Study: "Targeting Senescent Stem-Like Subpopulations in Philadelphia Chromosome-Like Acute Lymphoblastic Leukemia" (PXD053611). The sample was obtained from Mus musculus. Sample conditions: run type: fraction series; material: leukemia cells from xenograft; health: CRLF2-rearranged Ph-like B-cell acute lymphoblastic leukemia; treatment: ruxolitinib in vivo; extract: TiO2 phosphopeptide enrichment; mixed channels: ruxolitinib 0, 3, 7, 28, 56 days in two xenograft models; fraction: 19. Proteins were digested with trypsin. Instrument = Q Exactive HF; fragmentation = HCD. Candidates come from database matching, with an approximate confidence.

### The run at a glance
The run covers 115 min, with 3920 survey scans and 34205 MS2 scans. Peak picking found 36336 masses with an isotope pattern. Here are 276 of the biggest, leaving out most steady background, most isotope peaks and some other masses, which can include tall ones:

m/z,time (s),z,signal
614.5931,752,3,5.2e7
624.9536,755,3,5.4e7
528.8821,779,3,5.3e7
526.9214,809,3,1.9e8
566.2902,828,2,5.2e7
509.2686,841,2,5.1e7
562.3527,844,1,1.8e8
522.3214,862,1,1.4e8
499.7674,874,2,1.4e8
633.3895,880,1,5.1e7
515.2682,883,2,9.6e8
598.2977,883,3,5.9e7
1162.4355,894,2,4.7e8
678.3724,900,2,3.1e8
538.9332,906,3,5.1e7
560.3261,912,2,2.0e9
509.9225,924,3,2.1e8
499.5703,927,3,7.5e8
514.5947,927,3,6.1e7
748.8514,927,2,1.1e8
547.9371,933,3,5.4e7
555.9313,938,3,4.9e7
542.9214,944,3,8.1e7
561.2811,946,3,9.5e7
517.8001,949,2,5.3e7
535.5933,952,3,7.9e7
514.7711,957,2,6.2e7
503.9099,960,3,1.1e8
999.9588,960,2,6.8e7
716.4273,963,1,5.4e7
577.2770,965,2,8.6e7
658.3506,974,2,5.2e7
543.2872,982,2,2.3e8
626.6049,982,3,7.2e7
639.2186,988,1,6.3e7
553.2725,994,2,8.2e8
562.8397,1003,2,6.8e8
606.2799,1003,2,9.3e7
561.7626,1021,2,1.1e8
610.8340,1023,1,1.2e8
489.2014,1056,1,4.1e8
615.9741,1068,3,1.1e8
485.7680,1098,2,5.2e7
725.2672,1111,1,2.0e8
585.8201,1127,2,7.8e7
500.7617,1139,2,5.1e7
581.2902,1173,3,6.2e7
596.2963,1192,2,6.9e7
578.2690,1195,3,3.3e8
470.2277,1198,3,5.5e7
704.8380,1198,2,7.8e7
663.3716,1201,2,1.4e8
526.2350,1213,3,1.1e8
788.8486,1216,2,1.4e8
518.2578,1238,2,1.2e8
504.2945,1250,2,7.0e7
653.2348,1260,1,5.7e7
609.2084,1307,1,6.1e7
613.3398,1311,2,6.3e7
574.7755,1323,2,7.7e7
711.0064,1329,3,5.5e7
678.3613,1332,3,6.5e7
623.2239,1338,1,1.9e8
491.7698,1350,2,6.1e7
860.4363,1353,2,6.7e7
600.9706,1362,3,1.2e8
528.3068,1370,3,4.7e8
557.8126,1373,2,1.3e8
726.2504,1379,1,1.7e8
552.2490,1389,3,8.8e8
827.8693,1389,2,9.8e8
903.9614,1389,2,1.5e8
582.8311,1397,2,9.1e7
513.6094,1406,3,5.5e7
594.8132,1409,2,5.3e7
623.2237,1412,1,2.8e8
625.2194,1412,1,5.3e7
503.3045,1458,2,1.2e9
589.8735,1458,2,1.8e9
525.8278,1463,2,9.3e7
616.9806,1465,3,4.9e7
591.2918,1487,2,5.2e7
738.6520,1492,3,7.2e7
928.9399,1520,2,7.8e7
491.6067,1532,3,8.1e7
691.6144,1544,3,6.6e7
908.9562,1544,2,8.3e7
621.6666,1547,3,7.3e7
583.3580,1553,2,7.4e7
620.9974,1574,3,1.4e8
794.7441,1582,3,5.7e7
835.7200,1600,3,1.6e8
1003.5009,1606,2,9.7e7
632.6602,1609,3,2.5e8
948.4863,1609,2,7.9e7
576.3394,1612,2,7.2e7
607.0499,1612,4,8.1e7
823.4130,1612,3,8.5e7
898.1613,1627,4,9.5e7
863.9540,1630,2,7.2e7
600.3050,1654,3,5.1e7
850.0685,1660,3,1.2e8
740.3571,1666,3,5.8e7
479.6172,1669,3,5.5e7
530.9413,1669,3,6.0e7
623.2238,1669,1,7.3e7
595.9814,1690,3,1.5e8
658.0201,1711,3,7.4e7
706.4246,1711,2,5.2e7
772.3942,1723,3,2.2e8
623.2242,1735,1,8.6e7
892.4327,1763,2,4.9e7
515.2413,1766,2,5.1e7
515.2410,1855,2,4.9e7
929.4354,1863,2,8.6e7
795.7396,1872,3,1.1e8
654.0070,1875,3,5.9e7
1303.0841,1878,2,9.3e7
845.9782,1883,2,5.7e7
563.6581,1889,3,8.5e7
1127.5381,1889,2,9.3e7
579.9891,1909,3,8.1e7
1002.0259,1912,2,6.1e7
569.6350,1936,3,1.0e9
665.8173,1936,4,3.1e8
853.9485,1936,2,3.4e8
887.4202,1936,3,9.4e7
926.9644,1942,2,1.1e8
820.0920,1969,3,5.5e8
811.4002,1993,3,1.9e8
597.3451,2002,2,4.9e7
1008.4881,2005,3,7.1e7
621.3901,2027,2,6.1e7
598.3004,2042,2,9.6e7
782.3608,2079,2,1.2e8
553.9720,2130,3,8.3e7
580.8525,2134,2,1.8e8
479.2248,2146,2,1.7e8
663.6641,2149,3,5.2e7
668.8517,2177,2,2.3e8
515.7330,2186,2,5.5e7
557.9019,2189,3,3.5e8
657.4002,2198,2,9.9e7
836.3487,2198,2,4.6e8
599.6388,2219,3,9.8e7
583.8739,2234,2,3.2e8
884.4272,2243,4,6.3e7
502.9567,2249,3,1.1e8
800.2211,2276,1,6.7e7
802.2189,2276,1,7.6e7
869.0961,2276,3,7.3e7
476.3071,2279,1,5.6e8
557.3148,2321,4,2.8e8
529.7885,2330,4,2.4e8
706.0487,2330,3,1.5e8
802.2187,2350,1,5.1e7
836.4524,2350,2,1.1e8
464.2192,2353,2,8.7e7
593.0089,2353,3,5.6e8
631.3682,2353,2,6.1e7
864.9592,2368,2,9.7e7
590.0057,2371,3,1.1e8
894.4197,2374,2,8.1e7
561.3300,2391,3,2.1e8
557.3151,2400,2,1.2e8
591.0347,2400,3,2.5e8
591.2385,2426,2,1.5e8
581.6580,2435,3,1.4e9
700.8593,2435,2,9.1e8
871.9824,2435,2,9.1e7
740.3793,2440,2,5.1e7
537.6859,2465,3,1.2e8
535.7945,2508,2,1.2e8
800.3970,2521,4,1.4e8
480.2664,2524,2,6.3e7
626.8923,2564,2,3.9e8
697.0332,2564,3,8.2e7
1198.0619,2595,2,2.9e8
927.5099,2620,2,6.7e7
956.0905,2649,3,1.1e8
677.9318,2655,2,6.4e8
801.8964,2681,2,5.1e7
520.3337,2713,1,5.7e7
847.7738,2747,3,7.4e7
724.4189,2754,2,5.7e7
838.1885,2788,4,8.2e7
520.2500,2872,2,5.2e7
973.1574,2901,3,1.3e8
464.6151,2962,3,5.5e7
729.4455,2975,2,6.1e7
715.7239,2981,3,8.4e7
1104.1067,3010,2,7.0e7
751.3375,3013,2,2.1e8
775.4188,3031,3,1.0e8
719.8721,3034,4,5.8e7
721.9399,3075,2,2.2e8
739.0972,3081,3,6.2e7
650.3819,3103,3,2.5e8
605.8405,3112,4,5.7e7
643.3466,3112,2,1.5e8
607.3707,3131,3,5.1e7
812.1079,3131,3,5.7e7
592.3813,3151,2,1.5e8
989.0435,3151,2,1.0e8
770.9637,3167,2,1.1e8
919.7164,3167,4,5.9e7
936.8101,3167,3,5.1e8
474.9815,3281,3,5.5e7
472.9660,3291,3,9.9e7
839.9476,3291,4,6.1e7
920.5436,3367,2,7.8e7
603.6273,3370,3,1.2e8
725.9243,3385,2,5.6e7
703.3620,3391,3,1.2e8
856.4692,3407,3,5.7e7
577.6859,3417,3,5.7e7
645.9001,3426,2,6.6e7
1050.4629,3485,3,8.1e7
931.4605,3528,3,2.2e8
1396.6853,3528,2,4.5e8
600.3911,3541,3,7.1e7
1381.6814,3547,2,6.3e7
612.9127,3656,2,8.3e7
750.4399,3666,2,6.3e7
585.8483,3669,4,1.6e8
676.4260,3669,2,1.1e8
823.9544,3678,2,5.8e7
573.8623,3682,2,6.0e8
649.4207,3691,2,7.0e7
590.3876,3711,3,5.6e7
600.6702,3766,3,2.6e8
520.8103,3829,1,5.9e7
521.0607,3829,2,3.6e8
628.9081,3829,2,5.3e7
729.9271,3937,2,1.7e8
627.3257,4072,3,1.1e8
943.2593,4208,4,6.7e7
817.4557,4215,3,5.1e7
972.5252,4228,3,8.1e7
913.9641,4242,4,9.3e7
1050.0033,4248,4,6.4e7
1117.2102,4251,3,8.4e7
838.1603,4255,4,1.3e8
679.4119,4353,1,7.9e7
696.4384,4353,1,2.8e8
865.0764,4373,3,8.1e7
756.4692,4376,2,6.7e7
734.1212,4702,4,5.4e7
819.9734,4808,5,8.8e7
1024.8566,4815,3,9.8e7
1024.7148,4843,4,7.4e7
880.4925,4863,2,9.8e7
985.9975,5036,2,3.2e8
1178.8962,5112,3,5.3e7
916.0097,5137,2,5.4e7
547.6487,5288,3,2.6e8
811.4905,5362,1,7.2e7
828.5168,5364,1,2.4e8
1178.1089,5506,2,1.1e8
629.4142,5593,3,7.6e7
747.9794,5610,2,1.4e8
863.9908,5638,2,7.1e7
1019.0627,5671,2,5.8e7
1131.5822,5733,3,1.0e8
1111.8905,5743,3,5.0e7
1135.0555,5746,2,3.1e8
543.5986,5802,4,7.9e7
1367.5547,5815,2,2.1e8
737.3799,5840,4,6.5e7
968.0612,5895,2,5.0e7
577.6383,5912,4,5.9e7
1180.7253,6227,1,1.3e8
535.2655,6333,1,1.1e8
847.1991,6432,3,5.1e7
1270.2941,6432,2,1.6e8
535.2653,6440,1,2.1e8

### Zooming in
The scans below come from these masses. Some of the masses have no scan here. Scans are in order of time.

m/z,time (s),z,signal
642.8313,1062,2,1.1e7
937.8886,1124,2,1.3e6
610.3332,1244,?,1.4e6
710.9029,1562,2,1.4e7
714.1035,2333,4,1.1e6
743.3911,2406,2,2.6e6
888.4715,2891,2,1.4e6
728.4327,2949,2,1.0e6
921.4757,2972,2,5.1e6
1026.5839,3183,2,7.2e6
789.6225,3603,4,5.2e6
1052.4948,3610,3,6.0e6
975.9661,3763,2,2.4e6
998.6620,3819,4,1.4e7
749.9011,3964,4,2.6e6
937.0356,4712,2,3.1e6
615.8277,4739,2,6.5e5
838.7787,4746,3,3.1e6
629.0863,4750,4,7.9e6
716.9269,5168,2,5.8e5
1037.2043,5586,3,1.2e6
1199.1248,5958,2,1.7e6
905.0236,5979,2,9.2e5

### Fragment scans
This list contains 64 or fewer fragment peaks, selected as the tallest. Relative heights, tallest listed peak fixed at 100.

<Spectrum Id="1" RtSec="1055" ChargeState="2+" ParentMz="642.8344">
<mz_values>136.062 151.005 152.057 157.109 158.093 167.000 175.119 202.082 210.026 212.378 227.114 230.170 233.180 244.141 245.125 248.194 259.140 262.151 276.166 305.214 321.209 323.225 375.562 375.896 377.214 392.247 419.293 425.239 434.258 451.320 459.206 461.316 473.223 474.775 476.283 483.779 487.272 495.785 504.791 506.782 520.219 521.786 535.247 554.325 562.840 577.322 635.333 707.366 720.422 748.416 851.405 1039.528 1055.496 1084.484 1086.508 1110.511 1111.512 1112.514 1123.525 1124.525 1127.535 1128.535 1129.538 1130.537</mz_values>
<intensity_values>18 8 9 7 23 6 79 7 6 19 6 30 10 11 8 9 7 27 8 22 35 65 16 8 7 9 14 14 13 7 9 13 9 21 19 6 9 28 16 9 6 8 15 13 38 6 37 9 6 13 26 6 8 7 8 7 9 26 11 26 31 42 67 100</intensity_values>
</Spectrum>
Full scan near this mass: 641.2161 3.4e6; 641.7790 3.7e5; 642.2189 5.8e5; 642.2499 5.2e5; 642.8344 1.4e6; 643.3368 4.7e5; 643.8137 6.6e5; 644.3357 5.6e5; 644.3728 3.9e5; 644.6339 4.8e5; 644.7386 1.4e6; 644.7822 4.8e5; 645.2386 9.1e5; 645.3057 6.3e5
Peak identities:
157.11 y1-H2O
158.09 y1-NH3
175.12 y1
259.14 y2-NH3
276.17 y2
305.21 tag ion
377.21 y3
434.26 b1
520.22 y4-NH3
635.33 b3
720.42 a4
748.42 b4
851.41 y7
Proposed peptides: {"[TMTpro]-ESNIC[Carbamidomethyl]TTR": "confident, 99%"}

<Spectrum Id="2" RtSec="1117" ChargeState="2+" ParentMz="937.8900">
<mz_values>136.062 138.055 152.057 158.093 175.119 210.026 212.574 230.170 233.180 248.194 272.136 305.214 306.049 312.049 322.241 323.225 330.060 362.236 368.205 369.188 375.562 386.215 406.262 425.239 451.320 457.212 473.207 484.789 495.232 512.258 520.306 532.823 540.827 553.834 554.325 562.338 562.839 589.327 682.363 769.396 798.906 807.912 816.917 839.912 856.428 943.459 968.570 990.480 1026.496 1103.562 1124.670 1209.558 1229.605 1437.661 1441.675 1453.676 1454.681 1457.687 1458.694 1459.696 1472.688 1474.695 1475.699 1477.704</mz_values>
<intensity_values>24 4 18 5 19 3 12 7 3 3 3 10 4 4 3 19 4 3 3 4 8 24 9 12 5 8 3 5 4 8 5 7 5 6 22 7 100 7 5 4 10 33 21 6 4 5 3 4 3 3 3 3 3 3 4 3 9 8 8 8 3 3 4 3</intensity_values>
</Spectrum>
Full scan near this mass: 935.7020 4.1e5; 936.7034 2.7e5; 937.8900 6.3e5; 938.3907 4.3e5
Peak identities:
158.09 y1-NH3
175.12 y1
272.14 y2-NH3
305.21 tag ion
368.21 y3-H2O
369.19 y3-NH3
386.22 y3
406.26 b1
512.26 y5-H3PO4
520.31 b2
589.33 b3-H3PO4
682.36 y7-H3PO4
769.40 y8-H3PO4
856.43 y9-H3PO4
943.46 y10-H3PO4
Proposed peptides: {"[TMTpro]-TNS[Phospho]M[Oxidation]SSSGLGS[Phospho]PNR": "confident, 98%"}

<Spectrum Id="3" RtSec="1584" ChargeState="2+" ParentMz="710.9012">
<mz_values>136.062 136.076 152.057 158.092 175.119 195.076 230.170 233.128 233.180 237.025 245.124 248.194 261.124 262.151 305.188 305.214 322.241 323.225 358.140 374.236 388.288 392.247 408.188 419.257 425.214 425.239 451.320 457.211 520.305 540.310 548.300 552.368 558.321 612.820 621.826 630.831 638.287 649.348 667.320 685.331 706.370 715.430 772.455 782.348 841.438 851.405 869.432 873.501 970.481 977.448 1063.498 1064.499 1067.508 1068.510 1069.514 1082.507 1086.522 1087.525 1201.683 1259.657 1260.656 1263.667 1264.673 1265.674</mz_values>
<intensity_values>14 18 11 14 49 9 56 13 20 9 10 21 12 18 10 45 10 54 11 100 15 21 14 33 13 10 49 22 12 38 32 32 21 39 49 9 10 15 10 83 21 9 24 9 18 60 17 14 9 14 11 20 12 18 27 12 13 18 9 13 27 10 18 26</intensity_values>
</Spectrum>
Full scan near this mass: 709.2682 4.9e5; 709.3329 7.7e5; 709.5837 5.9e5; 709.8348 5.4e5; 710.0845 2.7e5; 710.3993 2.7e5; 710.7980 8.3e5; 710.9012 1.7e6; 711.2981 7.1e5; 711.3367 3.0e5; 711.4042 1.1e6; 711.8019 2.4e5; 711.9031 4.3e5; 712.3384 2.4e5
Peak identities:
136.08 Imm-Y
305.21 tag ion
419.26 b1
451.32 y1
520.31 a2
548.30 b2
552.37 y2
649.35 b3
706.37 b4
715.43 y3
772.46 y4
841.44 a5
869.43 b5
873.50 y5
970.48 b6
Proposed peptides: {"[TMTpro]-NETGYTK[TMTpro]": "confident, 99%"}

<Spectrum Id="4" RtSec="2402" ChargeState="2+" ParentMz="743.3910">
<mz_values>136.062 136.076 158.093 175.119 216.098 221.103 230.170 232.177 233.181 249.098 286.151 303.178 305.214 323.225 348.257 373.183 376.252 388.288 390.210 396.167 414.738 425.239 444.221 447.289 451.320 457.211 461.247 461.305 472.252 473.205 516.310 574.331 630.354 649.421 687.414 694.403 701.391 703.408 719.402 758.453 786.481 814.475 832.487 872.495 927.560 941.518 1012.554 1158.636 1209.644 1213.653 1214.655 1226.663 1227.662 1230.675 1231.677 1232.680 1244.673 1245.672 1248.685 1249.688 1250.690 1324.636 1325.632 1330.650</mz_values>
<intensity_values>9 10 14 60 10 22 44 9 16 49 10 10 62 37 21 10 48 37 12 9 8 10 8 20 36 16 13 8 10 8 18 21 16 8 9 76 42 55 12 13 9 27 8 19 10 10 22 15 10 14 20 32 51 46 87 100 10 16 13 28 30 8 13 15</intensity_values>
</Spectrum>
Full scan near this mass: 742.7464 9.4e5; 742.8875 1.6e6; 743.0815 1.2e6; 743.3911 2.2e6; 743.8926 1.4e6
Peak identities:
158.09 y1-NH3
175.12 y1
286.15 y2-NH3
303.18 y2
305.21 tag ion
348.26 a1
373.18 y3-NH3
376.25 b1
390.21 y3
444.22 y4-NH3
447.29 b2
461.25 y4
516.31 b3-H3PO4
574.33 y5
630.35 b4-H3PO4
687.41 y6
694.40 prec-H3PO4++
701.39 b5-H3PO4
758.45 y7
814.48 b6-H3PO4
872.50 y8
927.56 b7-H3PO4
941.52 y9-H3PO4
1012.55 y10-H3PO4
Proposed peptides: {"[TMTpro]-AAS[Phospho]NAILASQR": "confident, 99%"}

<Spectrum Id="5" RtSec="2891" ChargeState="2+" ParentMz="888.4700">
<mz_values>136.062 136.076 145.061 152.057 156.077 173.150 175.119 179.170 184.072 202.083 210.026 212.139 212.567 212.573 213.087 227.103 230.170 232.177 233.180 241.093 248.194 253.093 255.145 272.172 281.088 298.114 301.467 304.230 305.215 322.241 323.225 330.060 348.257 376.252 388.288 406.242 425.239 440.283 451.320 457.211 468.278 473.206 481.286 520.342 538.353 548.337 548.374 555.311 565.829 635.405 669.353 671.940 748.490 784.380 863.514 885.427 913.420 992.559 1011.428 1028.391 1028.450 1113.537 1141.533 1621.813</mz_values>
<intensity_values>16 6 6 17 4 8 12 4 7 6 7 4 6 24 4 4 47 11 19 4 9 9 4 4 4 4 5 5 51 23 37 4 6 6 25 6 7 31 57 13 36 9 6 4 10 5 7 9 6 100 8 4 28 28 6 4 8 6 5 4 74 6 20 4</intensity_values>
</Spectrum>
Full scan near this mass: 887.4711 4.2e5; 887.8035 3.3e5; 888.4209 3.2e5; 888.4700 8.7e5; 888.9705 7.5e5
Peak identities:
136.08 Imm-Y
184.07 internal SN-H2O
202.08 internal SN
305.22 tag ion
440.28 a1
451.32 y1
468.28 b1
520.34 y2-H2O
538.35 y2
555.31 b2
635.41 y3
669.35 b3
748.49 y4
784.38 b4
863.51 y5
885.43 a5
913.42 b5
992.56 y6
1011.43 b6-NH3
1028.45 b6
1113.54 a7
1141.53 b7
Proposed peptides: {"[TMTpro]-YSNDEDLPSK[TMTpro]": "confident, 99%"}

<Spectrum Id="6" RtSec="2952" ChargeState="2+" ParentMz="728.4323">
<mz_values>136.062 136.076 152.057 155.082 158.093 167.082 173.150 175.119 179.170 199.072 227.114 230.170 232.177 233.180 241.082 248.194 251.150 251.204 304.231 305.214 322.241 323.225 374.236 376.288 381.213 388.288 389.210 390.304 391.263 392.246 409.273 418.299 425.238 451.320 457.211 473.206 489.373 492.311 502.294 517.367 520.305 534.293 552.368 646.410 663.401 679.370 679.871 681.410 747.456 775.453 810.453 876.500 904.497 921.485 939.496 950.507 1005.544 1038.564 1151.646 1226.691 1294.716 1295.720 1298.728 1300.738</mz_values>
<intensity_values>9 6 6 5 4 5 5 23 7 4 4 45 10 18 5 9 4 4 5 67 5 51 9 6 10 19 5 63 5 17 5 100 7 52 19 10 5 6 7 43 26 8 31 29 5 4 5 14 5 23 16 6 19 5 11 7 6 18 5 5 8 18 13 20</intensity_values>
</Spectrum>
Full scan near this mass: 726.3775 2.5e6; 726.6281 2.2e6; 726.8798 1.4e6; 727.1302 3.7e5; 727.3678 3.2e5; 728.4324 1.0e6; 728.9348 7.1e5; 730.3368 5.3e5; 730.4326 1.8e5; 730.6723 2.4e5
Peak identities:
305.21 tag ion
390.30 a1
418.30 b1
451.32 y1
489.37 a2
517.37 b2
552.37 y2
646.41 b3
663.40 y3-H2O
681.41 y3
747.46 a4
775.45 b4
810.45 y4
876.50 a5
904.50 b5
921.49 y5-H2O
939.50 y5
1005.54 b6
1038.56 y6
Proposed peptides: {"[TMTpro]-IVEEETK[TMTpro]": "confident, 99%"}

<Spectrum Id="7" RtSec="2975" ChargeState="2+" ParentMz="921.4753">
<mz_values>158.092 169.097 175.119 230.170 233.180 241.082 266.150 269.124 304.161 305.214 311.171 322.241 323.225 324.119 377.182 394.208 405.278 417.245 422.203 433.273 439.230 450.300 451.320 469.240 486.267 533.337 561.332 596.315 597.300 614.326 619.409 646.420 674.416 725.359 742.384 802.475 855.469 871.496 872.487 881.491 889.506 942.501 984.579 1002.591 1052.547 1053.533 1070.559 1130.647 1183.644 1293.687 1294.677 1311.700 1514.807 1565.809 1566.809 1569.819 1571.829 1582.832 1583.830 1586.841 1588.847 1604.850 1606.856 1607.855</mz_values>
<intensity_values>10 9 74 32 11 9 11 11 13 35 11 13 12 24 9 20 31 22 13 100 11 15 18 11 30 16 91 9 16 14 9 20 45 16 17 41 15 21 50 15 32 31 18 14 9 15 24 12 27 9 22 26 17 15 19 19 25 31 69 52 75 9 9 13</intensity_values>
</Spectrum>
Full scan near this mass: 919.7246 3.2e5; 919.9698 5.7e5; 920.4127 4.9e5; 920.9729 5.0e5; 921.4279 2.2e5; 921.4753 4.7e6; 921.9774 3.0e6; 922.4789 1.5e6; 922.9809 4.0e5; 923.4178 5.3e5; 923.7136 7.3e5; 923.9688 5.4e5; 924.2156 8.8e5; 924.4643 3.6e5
Peak identities:
158.09 y1-NH3
175.12 y1
304.16 y2
305.21 tag ion
405.28 a1
417.25 y3
433.27 b1
486.27 y4-H3PO4
533.34 a2
561.33 b2
614.33 y5-H3PO4
646.42 a3
674.42 b3
742.38 y6-H3PO4
802.48 b4
855.47 y7-H3PO4
871.50 b5-H2O
872.49 prec-H3PO4++
889.51 b5
942.50 y8-H3PO4
984.58 b6-H2O
1002.59 b6
1070.56 y9-H3PO4
1130.65 b7
1183.64 y10-H3PO4
1311.70 y11-H3PO4
Proposed peptides: {"[TMTpro]-QQIQSIQQS[Phospho]IER": "confident, 99%"}

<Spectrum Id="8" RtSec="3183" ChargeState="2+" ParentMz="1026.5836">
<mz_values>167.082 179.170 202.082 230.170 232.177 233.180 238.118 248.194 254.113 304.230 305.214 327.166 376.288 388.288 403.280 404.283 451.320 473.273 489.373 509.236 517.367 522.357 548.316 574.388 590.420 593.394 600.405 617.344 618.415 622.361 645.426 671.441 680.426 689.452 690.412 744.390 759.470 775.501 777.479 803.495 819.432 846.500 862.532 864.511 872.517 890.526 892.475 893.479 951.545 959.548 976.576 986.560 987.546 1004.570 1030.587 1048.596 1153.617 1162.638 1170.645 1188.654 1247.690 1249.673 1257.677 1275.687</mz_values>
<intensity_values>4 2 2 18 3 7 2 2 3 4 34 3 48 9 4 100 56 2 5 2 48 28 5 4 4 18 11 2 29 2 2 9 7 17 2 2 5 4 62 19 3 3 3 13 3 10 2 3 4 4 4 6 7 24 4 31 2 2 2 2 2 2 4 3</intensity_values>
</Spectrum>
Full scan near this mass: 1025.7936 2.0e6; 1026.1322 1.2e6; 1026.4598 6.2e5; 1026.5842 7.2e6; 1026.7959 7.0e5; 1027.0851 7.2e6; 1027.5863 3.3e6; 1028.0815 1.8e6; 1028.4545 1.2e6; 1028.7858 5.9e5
Peak identities:
202.08 internal NS
305.21 tag ion
327.17 internal PSAA
376.29 a1
404.28 b1
451.32 y1
489.37 a2
517.37 b2
522.36 y2
590.42 a3
593.39 y3
600.41 b3-H2O
618.42 b3
671.44 b4-H2O
680.43 y4
689.45 b4
759.47 y5-H2O
775.50 a5
777.48 y5
803.50 b5
846.50 y6-H2O
862.53 a6
864.51 y6
872.52 b6-H2O
890.53 b6
951.55 y7
976.58 a7
986.56 b7-H2O
987.55 b7-NH3
1004.57 b7
1030.59 y8-H2O
1048.60 y8
1162.64 y9
1170.65 b9-H2O
1188.65 b9
1247.69 a10
1249.67 y10
1257.68 b10-H2O
1275.69 b10
Proposed peptides: {"[TMTpro]-VLTANSNPSSPSAAK[TMTpro]": "confident, 99%"}

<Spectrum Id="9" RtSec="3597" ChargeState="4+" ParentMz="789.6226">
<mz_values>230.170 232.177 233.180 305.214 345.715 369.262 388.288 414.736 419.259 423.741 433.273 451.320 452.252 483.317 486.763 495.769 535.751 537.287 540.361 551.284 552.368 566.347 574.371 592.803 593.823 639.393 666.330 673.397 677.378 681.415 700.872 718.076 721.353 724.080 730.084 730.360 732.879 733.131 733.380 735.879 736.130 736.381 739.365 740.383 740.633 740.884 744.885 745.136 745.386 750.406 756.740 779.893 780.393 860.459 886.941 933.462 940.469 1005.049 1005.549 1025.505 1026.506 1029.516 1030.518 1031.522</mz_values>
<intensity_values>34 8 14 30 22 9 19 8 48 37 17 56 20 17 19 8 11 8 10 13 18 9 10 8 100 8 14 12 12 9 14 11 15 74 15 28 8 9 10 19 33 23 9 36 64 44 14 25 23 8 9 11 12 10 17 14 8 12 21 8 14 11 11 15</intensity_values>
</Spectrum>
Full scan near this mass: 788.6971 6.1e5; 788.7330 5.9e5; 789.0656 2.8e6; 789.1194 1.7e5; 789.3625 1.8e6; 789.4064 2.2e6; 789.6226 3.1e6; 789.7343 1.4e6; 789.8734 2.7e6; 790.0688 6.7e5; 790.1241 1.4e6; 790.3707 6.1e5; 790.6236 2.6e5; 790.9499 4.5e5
Peak identities:
305.21 tag ion
345.72 b3++
419.26 y4++
423.74 b5-H3PO4++
433.27 b1
451.32 y1
452.25 b6-H3PO4++
535.75 b7-H3PO4++
552.37 y2
593.82 y7++
673.40 b3-NH3
681.42 y3
700.87 y9++
750.41 y10++
Proposed peptides: {"[TMTpro]-QTRSS[Phospho]GS[Phospho]ETEQVVDFSDRETK[TMTpro] as its M+1 isotope": "possible, 45%", "[TMTpro]-QTRSS[Phospho]GSET[Phospho]EQVVDFSDRETK[TMTpro] as its M+1 isotope": "unlikely, 30%", "[TMTpro]-QTRS[Phospho]SGS[Phospho]ETEQVVDFSDRETK[TMTpro] as its M+1 isotope": "unlikely, 15%", "[TMTpro]-QTRS[Phospho]SGSET[Phospho]EQVVDFSDRETK[TMTpro] as its M+1 isotope": "unlikely, 10%"}
The site of the modification is ambiguous.

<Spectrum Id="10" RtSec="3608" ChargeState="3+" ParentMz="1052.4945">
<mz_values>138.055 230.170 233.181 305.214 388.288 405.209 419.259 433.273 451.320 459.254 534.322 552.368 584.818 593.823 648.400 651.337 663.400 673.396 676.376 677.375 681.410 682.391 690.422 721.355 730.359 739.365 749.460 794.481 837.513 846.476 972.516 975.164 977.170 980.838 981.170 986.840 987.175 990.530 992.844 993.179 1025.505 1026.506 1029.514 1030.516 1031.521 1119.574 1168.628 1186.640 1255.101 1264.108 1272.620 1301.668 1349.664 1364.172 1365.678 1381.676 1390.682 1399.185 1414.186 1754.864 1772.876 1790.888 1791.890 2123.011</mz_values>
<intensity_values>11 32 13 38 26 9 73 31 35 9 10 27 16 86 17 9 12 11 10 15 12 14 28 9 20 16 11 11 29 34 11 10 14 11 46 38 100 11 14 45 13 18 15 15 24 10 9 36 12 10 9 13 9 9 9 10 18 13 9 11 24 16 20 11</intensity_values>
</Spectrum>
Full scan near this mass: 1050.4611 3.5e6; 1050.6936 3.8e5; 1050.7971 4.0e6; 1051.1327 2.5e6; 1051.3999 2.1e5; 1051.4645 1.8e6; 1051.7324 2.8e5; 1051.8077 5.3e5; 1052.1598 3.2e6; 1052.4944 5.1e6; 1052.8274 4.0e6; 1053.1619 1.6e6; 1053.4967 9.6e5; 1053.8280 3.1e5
Peak identities:
305.21 tag ion
419.26 y4++
433.27 b1
451.32 y1
534.32 b2
552.37 y2
584.82 y7-H2O++
593.82 y7++
651.34 y8++
663.40 y3-H2O
673.40 b3-NH3
681.41 y3
690.42 b3
837.51 y4
846.48 b5-H3PO4
990.53 b7-H3PO4
1119.57 b8-H3PO4
1168.63 y7-H2O
1186.64 y7
1301.67 y8
Proposed peptides: {"[TMTpro]-QTRSS[Phospho]GSET[Phospho]EQVVDFSDRETK[TMTpro] as its M+1 isotope": "unlikely, 35%", "[TMTpro]-QTRS[Phospho]SGSET[Phospho]EQVVDFSDRETK[TMTpro] as its M+1 isotope": "unlikely, 35%", "[TMTpro]-QTRSSGS[Phospho]ET[Phospho]EQVVDFSDRETK[TMTpro] as its M+1 isotope": "unlikely, 20%"}
The site of the modification is ambiguous.

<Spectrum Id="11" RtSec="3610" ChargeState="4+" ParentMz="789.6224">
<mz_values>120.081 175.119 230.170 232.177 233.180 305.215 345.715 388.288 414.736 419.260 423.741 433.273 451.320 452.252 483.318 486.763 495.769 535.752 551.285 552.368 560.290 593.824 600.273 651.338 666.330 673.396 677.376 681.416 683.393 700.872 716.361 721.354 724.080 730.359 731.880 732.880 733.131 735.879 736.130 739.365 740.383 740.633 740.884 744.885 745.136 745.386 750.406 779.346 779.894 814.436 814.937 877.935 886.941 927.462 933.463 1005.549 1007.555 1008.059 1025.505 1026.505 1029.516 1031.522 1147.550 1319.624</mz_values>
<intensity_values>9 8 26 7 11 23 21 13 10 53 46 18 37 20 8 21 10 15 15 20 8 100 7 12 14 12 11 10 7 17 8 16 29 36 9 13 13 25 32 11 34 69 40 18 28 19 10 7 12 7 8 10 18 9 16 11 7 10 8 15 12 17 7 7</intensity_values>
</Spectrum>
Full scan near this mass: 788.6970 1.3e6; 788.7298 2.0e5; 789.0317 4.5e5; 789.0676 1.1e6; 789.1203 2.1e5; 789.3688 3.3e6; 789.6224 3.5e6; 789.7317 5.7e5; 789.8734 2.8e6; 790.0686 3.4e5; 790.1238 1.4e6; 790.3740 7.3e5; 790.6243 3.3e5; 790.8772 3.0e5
Peak identities:
120.08 Imm-F
305.22 tag ion
345.72 b3++
419.26 y4++
423.74 b5-H3PO4++
433.27 b1
451.32 y1
452.25 b6-H3PO4++
535.75 b7-H3PO4++
552.37 y2
593.82 y7++
600.27 b8-H3PO4++
651.34 y8++
673.40 b3-NH3
681.42 y3
700.87 y9++
750.41 y10++
779.35 b11-H3PO4++
814.44 y11++
814.94 y11++ 13C
Proposed peptides: {"[TMTpro]-QTRSS[Phospho]GS[Phospho]ETEQVVDFSDRETK[TMTpro] as its M+1 isotope": "possible, 50%", "[TMTpro]-QTRSS[Phospho]GSET[Phospho]EQVVDFSDRETK[TMTpro] as its M+1 isotope": "unlikely, 25%", "[TMTpro]-QTRS[Phospho]SGS[Phospho]ETEQVVDFSDRETK[TMTpro] as its M+1 isotope": "unlikely, 15%", "[TMTpro]-QTRS[Phospho]SGSET[Phospho]EQVVDFSDRETK[TMTpro] as its M+1 isotope": "unlikely, 5%"}
The site of the modification is ambiguous.

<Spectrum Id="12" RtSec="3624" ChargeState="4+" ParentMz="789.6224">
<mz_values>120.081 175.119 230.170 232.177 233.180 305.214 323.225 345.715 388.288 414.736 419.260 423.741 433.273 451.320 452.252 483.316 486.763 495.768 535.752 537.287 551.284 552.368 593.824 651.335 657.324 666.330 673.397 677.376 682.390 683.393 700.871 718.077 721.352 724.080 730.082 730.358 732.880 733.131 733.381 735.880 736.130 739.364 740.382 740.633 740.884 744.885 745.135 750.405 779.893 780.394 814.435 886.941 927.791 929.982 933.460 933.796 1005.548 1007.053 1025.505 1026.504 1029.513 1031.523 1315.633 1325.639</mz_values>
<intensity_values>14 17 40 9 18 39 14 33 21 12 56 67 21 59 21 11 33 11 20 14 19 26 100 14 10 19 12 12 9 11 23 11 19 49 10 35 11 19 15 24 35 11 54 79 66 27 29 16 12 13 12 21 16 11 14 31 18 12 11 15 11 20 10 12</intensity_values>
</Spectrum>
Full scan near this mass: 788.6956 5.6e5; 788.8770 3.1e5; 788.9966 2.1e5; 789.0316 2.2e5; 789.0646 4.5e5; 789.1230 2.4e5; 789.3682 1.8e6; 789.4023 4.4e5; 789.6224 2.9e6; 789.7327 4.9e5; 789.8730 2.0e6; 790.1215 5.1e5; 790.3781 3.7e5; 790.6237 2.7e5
Peak identities:
120.08 Imm-F
305.21 tag ion
345.72 b3++
419.26 y4++
423.74 b5-H3PO4++
433.27 b1
451.32 y1
452.25 b6-H3PO4++
535.75 b7-H3PO4++
552.37 y2
593.82 y7++
651.34 y8++
673.40 b3-NH3
700.87 y9++
750.41 y10++
814.44 y11++
Proposed peptides: {"[TMTpro]-QTRSS[Phospho]GS[Phospho]ETEQVVDFSDRETK[TMTpro] as its M+1 isotope": "possible, 45%", "[TMTpro]-QTRSS[Phospho]GSET[Phospho]EQVVDFSDRETK[TMTpro] as its M+1 isotope": "unlikely, 25%", "[TMTpro]-QTRS[Phospho]SGS[Phospho]ETEQVVDFSDRETK[TMTpro] as its M+1 isotope": "unlikely, 15%", "[TMTpro]-QTRS[Phospho]SGSET[Phospho]EQVVDFSDRETK[TMTpro] as its M+1 isotope": "unlikely, 10%"}
The site of the modification is ambiguous.

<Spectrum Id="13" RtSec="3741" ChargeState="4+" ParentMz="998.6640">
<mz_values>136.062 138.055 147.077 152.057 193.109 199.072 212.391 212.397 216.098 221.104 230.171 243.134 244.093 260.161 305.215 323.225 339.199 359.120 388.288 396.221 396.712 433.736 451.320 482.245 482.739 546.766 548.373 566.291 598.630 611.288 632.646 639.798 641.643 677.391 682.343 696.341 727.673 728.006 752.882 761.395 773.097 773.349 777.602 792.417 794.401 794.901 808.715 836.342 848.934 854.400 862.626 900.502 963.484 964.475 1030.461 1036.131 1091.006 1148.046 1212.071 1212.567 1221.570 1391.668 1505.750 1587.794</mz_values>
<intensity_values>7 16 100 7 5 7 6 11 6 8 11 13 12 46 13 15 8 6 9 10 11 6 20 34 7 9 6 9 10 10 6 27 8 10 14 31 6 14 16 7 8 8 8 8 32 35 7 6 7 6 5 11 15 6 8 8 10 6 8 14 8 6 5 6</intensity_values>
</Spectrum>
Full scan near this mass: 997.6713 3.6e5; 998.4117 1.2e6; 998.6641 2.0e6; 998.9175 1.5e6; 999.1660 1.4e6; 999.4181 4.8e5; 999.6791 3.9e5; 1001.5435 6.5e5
Peak identities: none
Proposed peptides: unidentified

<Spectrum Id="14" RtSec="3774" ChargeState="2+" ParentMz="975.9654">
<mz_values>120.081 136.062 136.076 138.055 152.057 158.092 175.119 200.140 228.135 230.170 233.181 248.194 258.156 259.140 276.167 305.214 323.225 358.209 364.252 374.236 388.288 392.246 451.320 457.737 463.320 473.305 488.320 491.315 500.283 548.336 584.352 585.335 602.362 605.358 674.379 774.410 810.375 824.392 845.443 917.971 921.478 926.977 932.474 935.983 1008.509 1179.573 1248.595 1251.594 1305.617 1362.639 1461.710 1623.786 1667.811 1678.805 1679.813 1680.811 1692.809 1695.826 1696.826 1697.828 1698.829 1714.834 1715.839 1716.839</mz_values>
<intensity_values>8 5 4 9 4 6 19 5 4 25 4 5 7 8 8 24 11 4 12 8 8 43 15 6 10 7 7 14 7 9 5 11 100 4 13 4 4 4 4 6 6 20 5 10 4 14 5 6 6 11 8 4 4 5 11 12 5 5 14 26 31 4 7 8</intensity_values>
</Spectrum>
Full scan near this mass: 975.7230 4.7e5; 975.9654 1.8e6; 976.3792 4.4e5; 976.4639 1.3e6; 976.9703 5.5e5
Peak identities:
120.08 Imm-F
158.09 y1-NH3
175.12 y1
200.14 internal NL-CO
228.14 internal NL
258.16 y2-H2O
259.14 y2-NH3
276.17 y2
305.21 tag ion
358.21 y3-NH3
364.25 a1
392.25 b1
463.32 a2
473.31 b2-H2O
488.32 y4
491.32 b2
548.34 b3
584.35 y5-H2O
585.34 y5-NH3
602.36 y5
605.36 b4
674.38 b5-H3PO4
774.41 y7
845.44 b8-H3PO4
921.48 y8
926.98 prec-H3PO4++
932.47 b9-H3PO4
1008.51 y9
1179.57 y12
1248.60 y13-H3PO4
1251.59 b12-H3PO4
1305.62 y14-H3PO4
1362.64 y15-H3PO4
1461.71 y16-H3PO4
Proposed peptides: {"[TMTpro]-SVGGS[Phospho]GGGSFGDNLVTR": "confident, 99%"}

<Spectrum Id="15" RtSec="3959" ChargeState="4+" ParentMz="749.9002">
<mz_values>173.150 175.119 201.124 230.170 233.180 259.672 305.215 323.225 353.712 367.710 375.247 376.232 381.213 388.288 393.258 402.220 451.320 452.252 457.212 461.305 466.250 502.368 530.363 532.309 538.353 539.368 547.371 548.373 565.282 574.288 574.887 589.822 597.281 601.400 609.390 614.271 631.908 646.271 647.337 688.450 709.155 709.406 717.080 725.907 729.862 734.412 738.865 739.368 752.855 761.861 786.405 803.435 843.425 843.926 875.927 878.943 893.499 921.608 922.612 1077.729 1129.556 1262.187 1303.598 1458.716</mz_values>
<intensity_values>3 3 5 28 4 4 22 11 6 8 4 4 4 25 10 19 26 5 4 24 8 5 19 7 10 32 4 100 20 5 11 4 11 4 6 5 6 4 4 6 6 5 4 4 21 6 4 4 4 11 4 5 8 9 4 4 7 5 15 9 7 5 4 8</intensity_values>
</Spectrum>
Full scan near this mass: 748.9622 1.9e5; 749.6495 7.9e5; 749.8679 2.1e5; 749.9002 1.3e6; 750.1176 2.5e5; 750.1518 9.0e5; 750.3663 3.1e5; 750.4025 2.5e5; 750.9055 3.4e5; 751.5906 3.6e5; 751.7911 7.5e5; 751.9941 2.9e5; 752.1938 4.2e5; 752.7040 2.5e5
Peak identities:
259.67 b2++
305.22 tag ion
367.71 b4++
402.22 b5-H3PO4++
451.32 y1
466.25 b6-H3PO4++
530.36 y2-H2O
539.37 y4++
548.37 y2
574.89 y5++
597.28 b8-H3PO4++
601.40 internal APK[TMTpro]
631.91 y6++
646.27 b8++
688.45 y7++
734.41 b4
761.86 b11-H3PO4++
803.44 b5-H3PO4
1077.73 y4
Proposed peptides: {"[TMTpro]-GRSES[Phospho]QM[Oxidation]DITDINAPK[TMTpro]PK[TMTpro] as its M+1 isotope": "confident, 99%"}

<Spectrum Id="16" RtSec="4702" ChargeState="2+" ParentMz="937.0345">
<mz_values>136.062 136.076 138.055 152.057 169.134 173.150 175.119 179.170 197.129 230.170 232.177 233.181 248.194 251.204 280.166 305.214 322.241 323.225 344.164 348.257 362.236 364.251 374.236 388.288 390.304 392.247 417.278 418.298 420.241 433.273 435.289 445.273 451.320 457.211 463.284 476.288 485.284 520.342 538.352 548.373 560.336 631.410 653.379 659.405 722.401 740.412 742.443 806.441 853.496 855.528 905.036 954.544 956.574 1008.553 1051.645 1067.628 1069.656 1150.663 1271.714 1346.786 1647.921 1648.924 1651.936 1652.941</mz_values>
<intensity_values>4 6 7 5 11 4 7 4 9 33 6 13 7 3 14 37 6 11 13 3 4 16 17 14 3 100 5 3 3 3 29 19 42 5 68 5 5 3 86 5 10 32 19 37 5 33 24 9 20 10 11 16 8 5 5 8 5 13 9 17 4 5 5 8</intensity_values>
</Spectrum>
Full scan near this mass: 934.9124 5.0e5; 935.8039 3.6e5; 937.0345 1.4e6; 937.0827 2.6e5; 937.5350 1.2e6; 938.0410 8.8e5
Peak identities:
169.13 internal PV-CO
197.13 internal PV
305.21 tag ion
344.16 internal PVM[Oxidation]
364.25 a1
392.25 b1
435.29 a2
445.27 b2-H2O
451.32 y1
463.28 b2
520.34 y2-H2O
538.35 y2
560.34 b3
631.41 a4
653.38 y3
659.41 b4
722.40 y4-H2O
740.41 y4
742.44 b5-CH4SO
806.44 b5
853.50 y5
855.53 b6-CH4SO
905.04 prec-CH4SO++
954.54 y6
956.57 b7-CH4SO
1067.63 y7
1069.66 b8-CH4SO
1150.66 y8-CH4SO
1271.71 b10-CH4SO
1346.79 y10-CH4SO
Proposed peptides: {"[TMTpro]-SAPVM[Oxidation]LTLSDSK[TMTpro]": "confident, 99%"}

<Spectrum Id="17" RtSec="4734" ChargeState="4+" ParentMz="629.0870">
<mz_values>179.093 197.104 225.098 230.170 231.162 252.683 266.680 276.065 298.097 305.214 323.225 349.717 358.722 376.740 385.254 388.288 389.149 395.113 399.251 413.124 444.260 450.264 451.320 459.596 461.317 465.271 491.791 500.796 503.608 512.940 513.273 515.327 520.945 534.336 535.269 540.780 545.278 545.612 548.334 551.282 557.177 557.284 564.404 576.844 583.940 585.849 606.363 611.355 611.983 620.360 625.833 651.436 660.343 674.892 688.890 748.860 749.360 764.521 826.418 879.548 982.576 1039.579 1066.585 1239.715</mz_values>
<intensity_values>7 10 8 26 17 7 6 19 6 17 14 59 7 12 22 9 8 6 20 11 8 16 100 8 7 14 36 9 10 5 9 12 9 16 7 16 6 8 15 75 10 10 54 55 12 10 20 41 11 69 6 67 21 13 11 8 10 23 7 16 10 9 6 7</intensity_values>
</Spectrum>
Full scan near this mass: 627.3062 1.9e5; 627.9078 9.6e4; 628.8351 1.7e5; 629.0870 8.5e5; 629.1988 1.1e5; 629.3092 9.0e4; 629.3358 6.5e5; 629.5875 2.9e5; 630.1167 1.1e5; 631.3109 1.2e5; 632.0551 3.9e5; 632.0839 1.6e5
Peak identities:
197.10 internal SH-CO
225.10 internal SH
231.16 b1++
266.68 b2++
276.07 internal C[Carbamidomethyl]D
298.10 internal HC[Carbamidomethyl]
305.21 tag ion
349.72 b4-H3PO4++
389.15 internal C[Carbamidomethyl]DL
399.25 b5-H3PO4++
413.12 internal HC[Carbamidomethyl]D
451.32 y1
461.32 b1
491.79 b7-H3PO4++
515.33 b2-NH3
540.78 b7++
548.33 b8-H3PO4++
564.40 y2
576.84 b9-H3PO4++
583.94 b13+++
620.36 b10-H3PO4++
625.83 b9++
651.44 y3
660.34 b10-H2O++
688.89 b11-H3PO4++
764.52 y4
826.42 b13-H3PO4++
879.55 y5
982.58 b7-H3PO4
1039.58 y6
1239.72 b10-H3PO4
Proposed peptides: {"[TMTpro]-RAPS[Phospho]VANIGSHC[Carbamidomethyl]DLSLK[TMTpro]": "confident, 99%"}

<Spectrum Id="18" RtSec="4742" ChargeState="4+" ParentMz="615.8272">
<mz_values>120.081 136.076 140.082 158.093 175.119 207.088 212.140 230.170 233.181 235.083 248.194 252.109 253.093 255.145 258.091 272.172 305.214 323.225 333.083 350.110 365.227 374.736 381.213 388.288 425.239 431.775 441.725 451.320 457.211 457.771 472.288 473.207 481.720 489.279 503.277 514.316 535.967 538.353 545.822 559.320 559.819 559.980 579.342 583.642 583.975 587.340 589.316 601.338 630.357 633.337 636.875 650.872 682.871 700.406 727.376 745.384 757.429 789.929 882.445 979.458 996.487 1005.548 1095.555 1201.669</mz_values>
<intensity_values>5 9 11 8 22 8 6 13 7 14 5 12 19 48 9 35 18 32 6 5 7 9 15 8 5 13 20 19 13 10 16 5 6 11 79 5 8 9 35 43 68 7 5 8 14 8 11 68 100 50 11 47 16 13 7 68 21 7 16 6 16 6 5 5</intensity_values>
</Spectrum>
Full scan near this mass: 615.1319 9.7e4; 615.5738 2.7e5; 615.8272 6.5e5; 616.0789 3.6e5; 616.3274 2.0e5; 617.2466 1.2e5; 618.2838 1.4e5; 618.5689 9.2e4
Peak identities:
158.09 y1-NH3
175.12 y1
252.11 internal NH
253.09 internal HD
255.15 y2-NH3
258.09 internal PC[Carbamidomethyl]
272.17 y2
305.21 tag ion
374.74 b4++
441.73 y8++
472.29 y4
503.28 b6++
559.32 y5
559.82 b7++
630.36 y6
633.34 b8++
682.87 b9++
727.38 y7-H2O
745.38 y7
882.45 y8
979.46 y9-NH3
996.49 y9
1005.55 b6
1095.56 y10
1201.67 b8-CH4SO
Proposed peptides: {"[TMTpro]-RLSSPC[Carbamidomethyl]IM[Oxidation]VVNHDASSIPR as its M+1 isotope": "confident, 99%"}

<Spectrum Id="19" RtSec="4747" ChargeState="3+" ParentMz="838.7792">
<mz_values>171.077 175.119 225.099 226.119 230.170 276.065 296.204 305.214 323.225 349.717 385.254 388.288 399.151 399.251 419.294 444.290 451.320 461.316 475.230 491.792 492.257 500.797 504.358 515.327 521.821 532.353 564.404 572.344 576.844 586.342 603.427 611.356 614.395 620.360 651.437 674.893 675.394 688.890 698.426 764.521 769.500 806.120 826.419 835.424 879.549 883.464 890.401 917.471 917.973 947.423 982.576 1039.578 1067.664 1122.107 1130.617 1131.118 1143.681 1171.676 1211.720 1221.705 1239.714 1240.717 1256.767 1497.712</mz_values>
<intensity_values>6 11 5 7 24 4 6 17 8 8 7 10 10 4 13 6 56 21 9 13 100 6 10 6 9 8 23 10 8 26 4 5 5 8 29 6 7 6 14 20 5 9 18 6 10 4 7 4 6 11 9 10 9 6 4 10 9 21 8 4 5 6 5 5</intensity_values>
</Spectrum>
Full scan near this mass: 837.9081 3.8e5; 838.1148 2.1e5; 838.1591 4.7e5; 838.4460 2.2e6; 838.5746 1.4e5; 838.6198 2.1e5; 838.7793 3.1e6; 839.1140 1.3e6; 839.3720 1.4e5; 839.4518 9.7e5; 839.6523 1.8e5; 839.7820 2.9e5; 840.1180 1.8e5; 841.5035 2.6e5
Peak identities:
305.21 tag ion
349.72 b4-H3PO4++
399.25 b5-H3PO4++
451.32 y1
461.32 b1
491.79 b7-H3PO4++
504.36 a2
515.33 b2-NH3
532.35 b2
564.40 y2
576.84 b9-H3PO4++
620.36 b10-H3PO4++
651.44 y3
688.89 b11-H3PO4++
698.43 b4-H3PO4
764.52 y4
826.42 b13-H3PO4++
879.55 y5
982.58 b7-H3PO4
1039.58 y6
1239.71 b10-H3PO4
1240.72 b10-H3PO4 13C
Proposed peptides: {"[TMTpro]-RAPS[Phospho]VANIGSHC[Carbamidomethyl]DLSLK[TMTpro] as its M+1 isotope": "confident, 99%"}

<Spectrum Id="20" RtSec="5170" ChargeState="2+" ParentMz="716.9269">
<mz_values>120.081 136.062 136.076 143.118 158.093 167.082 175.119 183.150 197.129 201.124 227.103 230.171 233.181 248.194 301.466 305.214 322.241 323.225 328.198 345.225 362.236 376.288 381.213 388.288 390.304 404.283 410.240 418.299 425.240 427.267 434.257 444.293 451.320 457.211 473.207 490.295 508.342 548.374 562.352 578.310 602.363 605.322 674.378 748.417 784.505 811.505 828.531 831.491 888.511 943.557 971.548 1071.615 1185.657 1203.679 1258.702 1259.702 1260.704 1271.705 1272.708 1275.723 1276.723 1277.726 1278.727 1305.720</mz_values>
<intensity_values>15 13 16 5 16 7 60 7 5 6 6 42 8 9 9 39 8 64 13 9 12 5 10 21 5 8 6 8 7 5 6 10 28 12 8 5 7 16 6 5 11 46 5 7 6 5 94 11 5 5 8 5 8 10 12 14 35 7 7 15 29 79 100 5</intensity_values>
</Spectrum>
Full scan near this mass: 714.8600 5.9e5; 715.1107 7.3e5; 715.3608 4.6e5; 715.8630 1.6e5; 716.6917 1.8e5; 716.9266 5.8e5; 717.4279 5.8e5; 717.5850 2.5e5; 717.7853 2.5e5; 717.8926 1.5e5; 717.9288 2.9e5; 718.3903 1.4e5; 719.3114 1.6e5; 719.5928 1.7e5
Peak identities:
158.09 y1-NH3
175.12 y1
305.21 tag ion
328.20 y3-NH3
345.23 y3
362.24 b1
427.27 y4-NH3
444.29 y4
490.30 b2
602.36 y6
605.32 b3
811.51 y8-NH3
828.53 y8
831.49 b5
888.51 b6
943.56 y9
971.55 b7-H2O
1071.62 y10
Proposed peptides: {"[TMTpro]-GQDLLGTVGIR": "confident, 99%"}

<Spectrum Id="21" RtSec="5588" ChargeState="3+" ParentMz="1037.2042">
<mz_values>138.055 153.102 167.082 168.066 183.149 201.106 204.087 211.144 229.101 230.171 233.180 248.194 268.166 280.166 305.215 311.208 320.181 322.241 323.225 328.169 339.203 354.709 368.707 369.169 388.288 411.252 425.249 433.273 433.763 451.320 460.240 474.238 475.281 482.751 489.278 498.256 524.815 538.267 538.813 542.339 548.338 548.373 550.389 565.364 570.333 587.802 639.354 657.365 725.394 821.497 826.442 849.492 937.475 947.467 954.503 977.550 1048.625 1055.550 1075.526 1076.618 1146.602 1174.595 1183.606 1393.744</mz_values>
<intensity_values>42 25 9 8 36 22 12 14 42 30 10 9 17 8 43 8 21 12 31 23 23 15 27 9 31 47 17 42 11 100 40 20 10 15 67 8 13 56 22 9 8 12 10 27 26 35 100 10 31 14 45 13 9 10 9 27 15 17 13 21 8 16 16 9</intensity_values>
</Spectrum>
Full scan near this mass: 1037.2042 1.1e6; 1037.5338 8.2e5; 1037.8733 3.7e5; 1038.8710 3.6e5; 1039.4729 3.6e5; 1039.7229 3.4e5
Peak identities:
183.15 internal PI-CO
201.11 internal PM-CO
211.14 internal PI
229.10 internal PM
268.17 internal PLG
305.22 tag ion
320.18 b3-H3PO4++
328.17 internal VPM
339.20 internal PIQ
368.71 b4-H3PO4++
369.17 b3++
425.25 b5-H3PO4++
433.27 b1
451.32 y1
474.24 b5++
489.28 b6-H3PO4++
538.27 b6++
538.81 b7-H3PO4++
542.34 a2
548.34 y2-NH3
565.36 y2
570.33 b2
587.80 b7++
639.35 b3-H3PO4
725.39 y3
826.44 y4
849.49 b5-H3PO4
937.48 y5-NH3
947.47 b5
954.50 y5
977.55 b6-H3PO4
1055.55 y6
1075.53 b6
1076.62 b7-H3PO4
1146.60 a7
1174.60 b7
1183.61 y8
1393.74 y10
Proposed peptides: {"[TMTpro]-QHS[Phospho]PIQVPMVAGSPLGATQTC[Carbamidomethyl]NK[TMTpro]": "confident, 99%"}

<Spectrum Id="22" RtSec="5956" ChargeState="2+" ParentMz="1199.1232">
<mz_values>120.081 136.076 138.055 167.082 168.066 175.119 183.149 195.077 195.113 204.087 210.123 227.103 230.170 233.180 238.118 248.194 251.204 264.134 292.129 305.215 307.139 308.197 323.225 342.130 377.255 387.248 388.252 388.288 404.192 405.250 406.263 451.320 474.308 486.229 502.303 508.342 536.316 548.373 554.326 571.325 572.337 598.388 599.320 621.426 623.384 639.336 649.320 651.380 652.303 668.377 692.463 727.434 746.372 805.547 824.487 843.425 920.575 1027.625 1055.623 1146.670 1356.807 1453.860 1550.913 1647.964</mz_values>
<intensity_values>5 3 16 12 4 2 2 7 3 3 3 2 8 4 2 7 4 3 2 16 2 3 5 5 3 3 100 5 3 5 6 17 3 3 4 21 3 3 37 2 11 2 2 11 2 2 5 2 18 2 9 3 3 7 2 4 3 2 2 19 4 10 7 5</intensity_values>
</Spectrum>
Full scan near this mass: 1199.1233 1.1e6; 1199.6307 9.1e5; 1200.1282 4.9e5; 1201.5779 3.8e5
Peak identities:
120.08 Imm-F
305.22 tag ion
451.32 y1
486.23 b1
548.37 y2
1146.67 y7
Proposed peptides: {"[TMTpro]-T[Phospho]LFPS[Phospho]QIEELNLPK[TMTpro]": "likely, 65%", "other": "unlikely, 35%"}

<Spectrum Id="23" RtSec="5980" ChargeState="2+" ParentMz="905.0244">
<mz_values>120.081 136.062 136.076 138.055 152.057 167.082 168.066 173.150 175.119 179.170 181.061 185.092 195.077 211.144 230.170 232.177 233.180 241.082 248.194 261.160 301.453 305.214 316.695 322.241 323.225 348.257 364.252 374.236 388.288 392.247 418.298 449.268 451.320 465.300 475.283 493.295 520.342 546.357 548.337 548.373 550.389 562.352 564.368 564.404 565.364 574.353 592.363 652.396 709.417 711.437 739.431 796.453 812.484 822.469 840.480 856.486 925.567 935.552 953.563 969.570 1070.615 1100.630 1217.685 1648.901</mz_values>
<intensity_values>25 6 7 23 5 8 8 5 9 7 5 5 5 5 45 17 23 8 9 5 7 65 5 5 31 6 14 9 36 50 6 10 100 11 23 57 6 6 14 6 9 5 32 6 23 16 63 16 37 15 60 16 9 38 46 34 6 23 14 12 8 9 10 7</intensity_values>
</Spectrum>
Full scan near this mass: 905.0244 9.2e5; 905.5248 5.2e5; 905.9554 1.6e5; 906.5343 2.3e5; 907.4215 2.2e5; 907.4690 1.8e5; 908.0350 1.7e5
Peak identities:
120.08 Imm-F
261.16 internal IF
305.21 tag ion
364.25 a1
392.25 b1
451.32 y1
465.30 a2
475.28 b2-H2O
493.30 b2
548.34 y2-NH3
564.37 a3
565.36 y2
574.35 b3-H2O
592.36 b3
652.40 y3
709.42 y4
711.44 a4
739.43 b4
812.48 a5
822.47 b5-H2O
840.48 b5
856.49 y5
925.57 a6
935.55 b6-H2O
953.56 b6
969.57 y6
1070.62 y7
1100.63 b7
1217.69 y8
Proposed peptides: {"[TMTpro]-STVFTIFGSNK[TMTpro]": "confident, 99%"}

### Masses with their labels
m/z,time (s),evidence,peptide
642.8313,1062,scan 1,[TMTpro]-ESNIC[Carbamidomethyl]TTR
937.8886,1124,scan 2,[TMTpro]-TNS[Phospho]M[Oxidation]SSSGLGS[Phospho]PNR
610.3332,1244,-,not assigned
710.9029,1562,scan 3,[TMTpro]-NETGYTK[TMTpro]
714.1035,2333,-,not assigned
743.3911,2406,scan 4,[TMTpro]-AAS[Phospho]NAILASQR
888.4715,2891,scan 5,[TMTpro]-YSNDEDLPSK[TMTpro]
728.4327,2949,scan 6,[TMTpro]-IVEEETK[TMTpro]
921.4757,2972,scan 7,[TMTpro]-QQIQSIQQS[Phospho]IER
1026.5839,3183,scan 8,[TMTpro]-VLTANSNPSSPSAAK[TMTpro]
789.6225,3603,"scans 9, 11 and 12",[TMTpro]-QTRSS[Phospho]GS[Phospho]ETEQVVDFSDRETK[TMTpro] as its M+1 isotope (site uncertain)
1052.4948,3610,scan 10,[TMTpro]-QTRSS[Phospho]GSET[Phospho]EQVVDFSDRETK[TMTpro] as its M+1 isotope (site uncertain)
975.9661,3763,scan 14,[TMTpro]-SVGGS[Phospho]GGGSFGDNLVTR
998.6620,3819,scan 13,not assigned
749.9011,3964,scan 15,[TMTpro]-GRSES[Phospho]QM[Oxidation]DITDINAPK[TMTpro]PK[TMTpro] as its M+1 isotope
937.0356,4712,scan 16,[TMTpro]-SAPVM[Oxidation]LTLSDSK[TMTpro]
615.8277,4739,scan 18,[TMTpro]-RLSSPC[Carbamidomethyl]IM[Oxidation]VVNHDASSIPR as its M+1 isotope
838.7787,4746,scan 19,[TMTpro]-RAPS[Phospho]VANIGSHC[Carbamidomethyl]DLSLK[TMTpro] as its M+1 isotope
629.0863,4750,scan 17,[TMTpro]-RAPS[Phospho]VANIGSHC[Carbamidomethyl]DLSLK[TMTpro]
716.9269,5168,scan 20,[TMTpro]-GQDLLGTVGIR
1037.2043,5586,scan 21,[TMTpro]-QHS[Phospho]PIQVPMVAGSPLGATQTC[Carbamidomethyl]NK[TMTpro]
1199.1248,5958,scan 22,[TMTpro]-T[Phospho]LFPS[Phospho]QIEELNLPK[TMTpro] (uncertain)
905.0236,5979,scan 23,[TMTpro]-STVFTIFGSNK[TMTpro]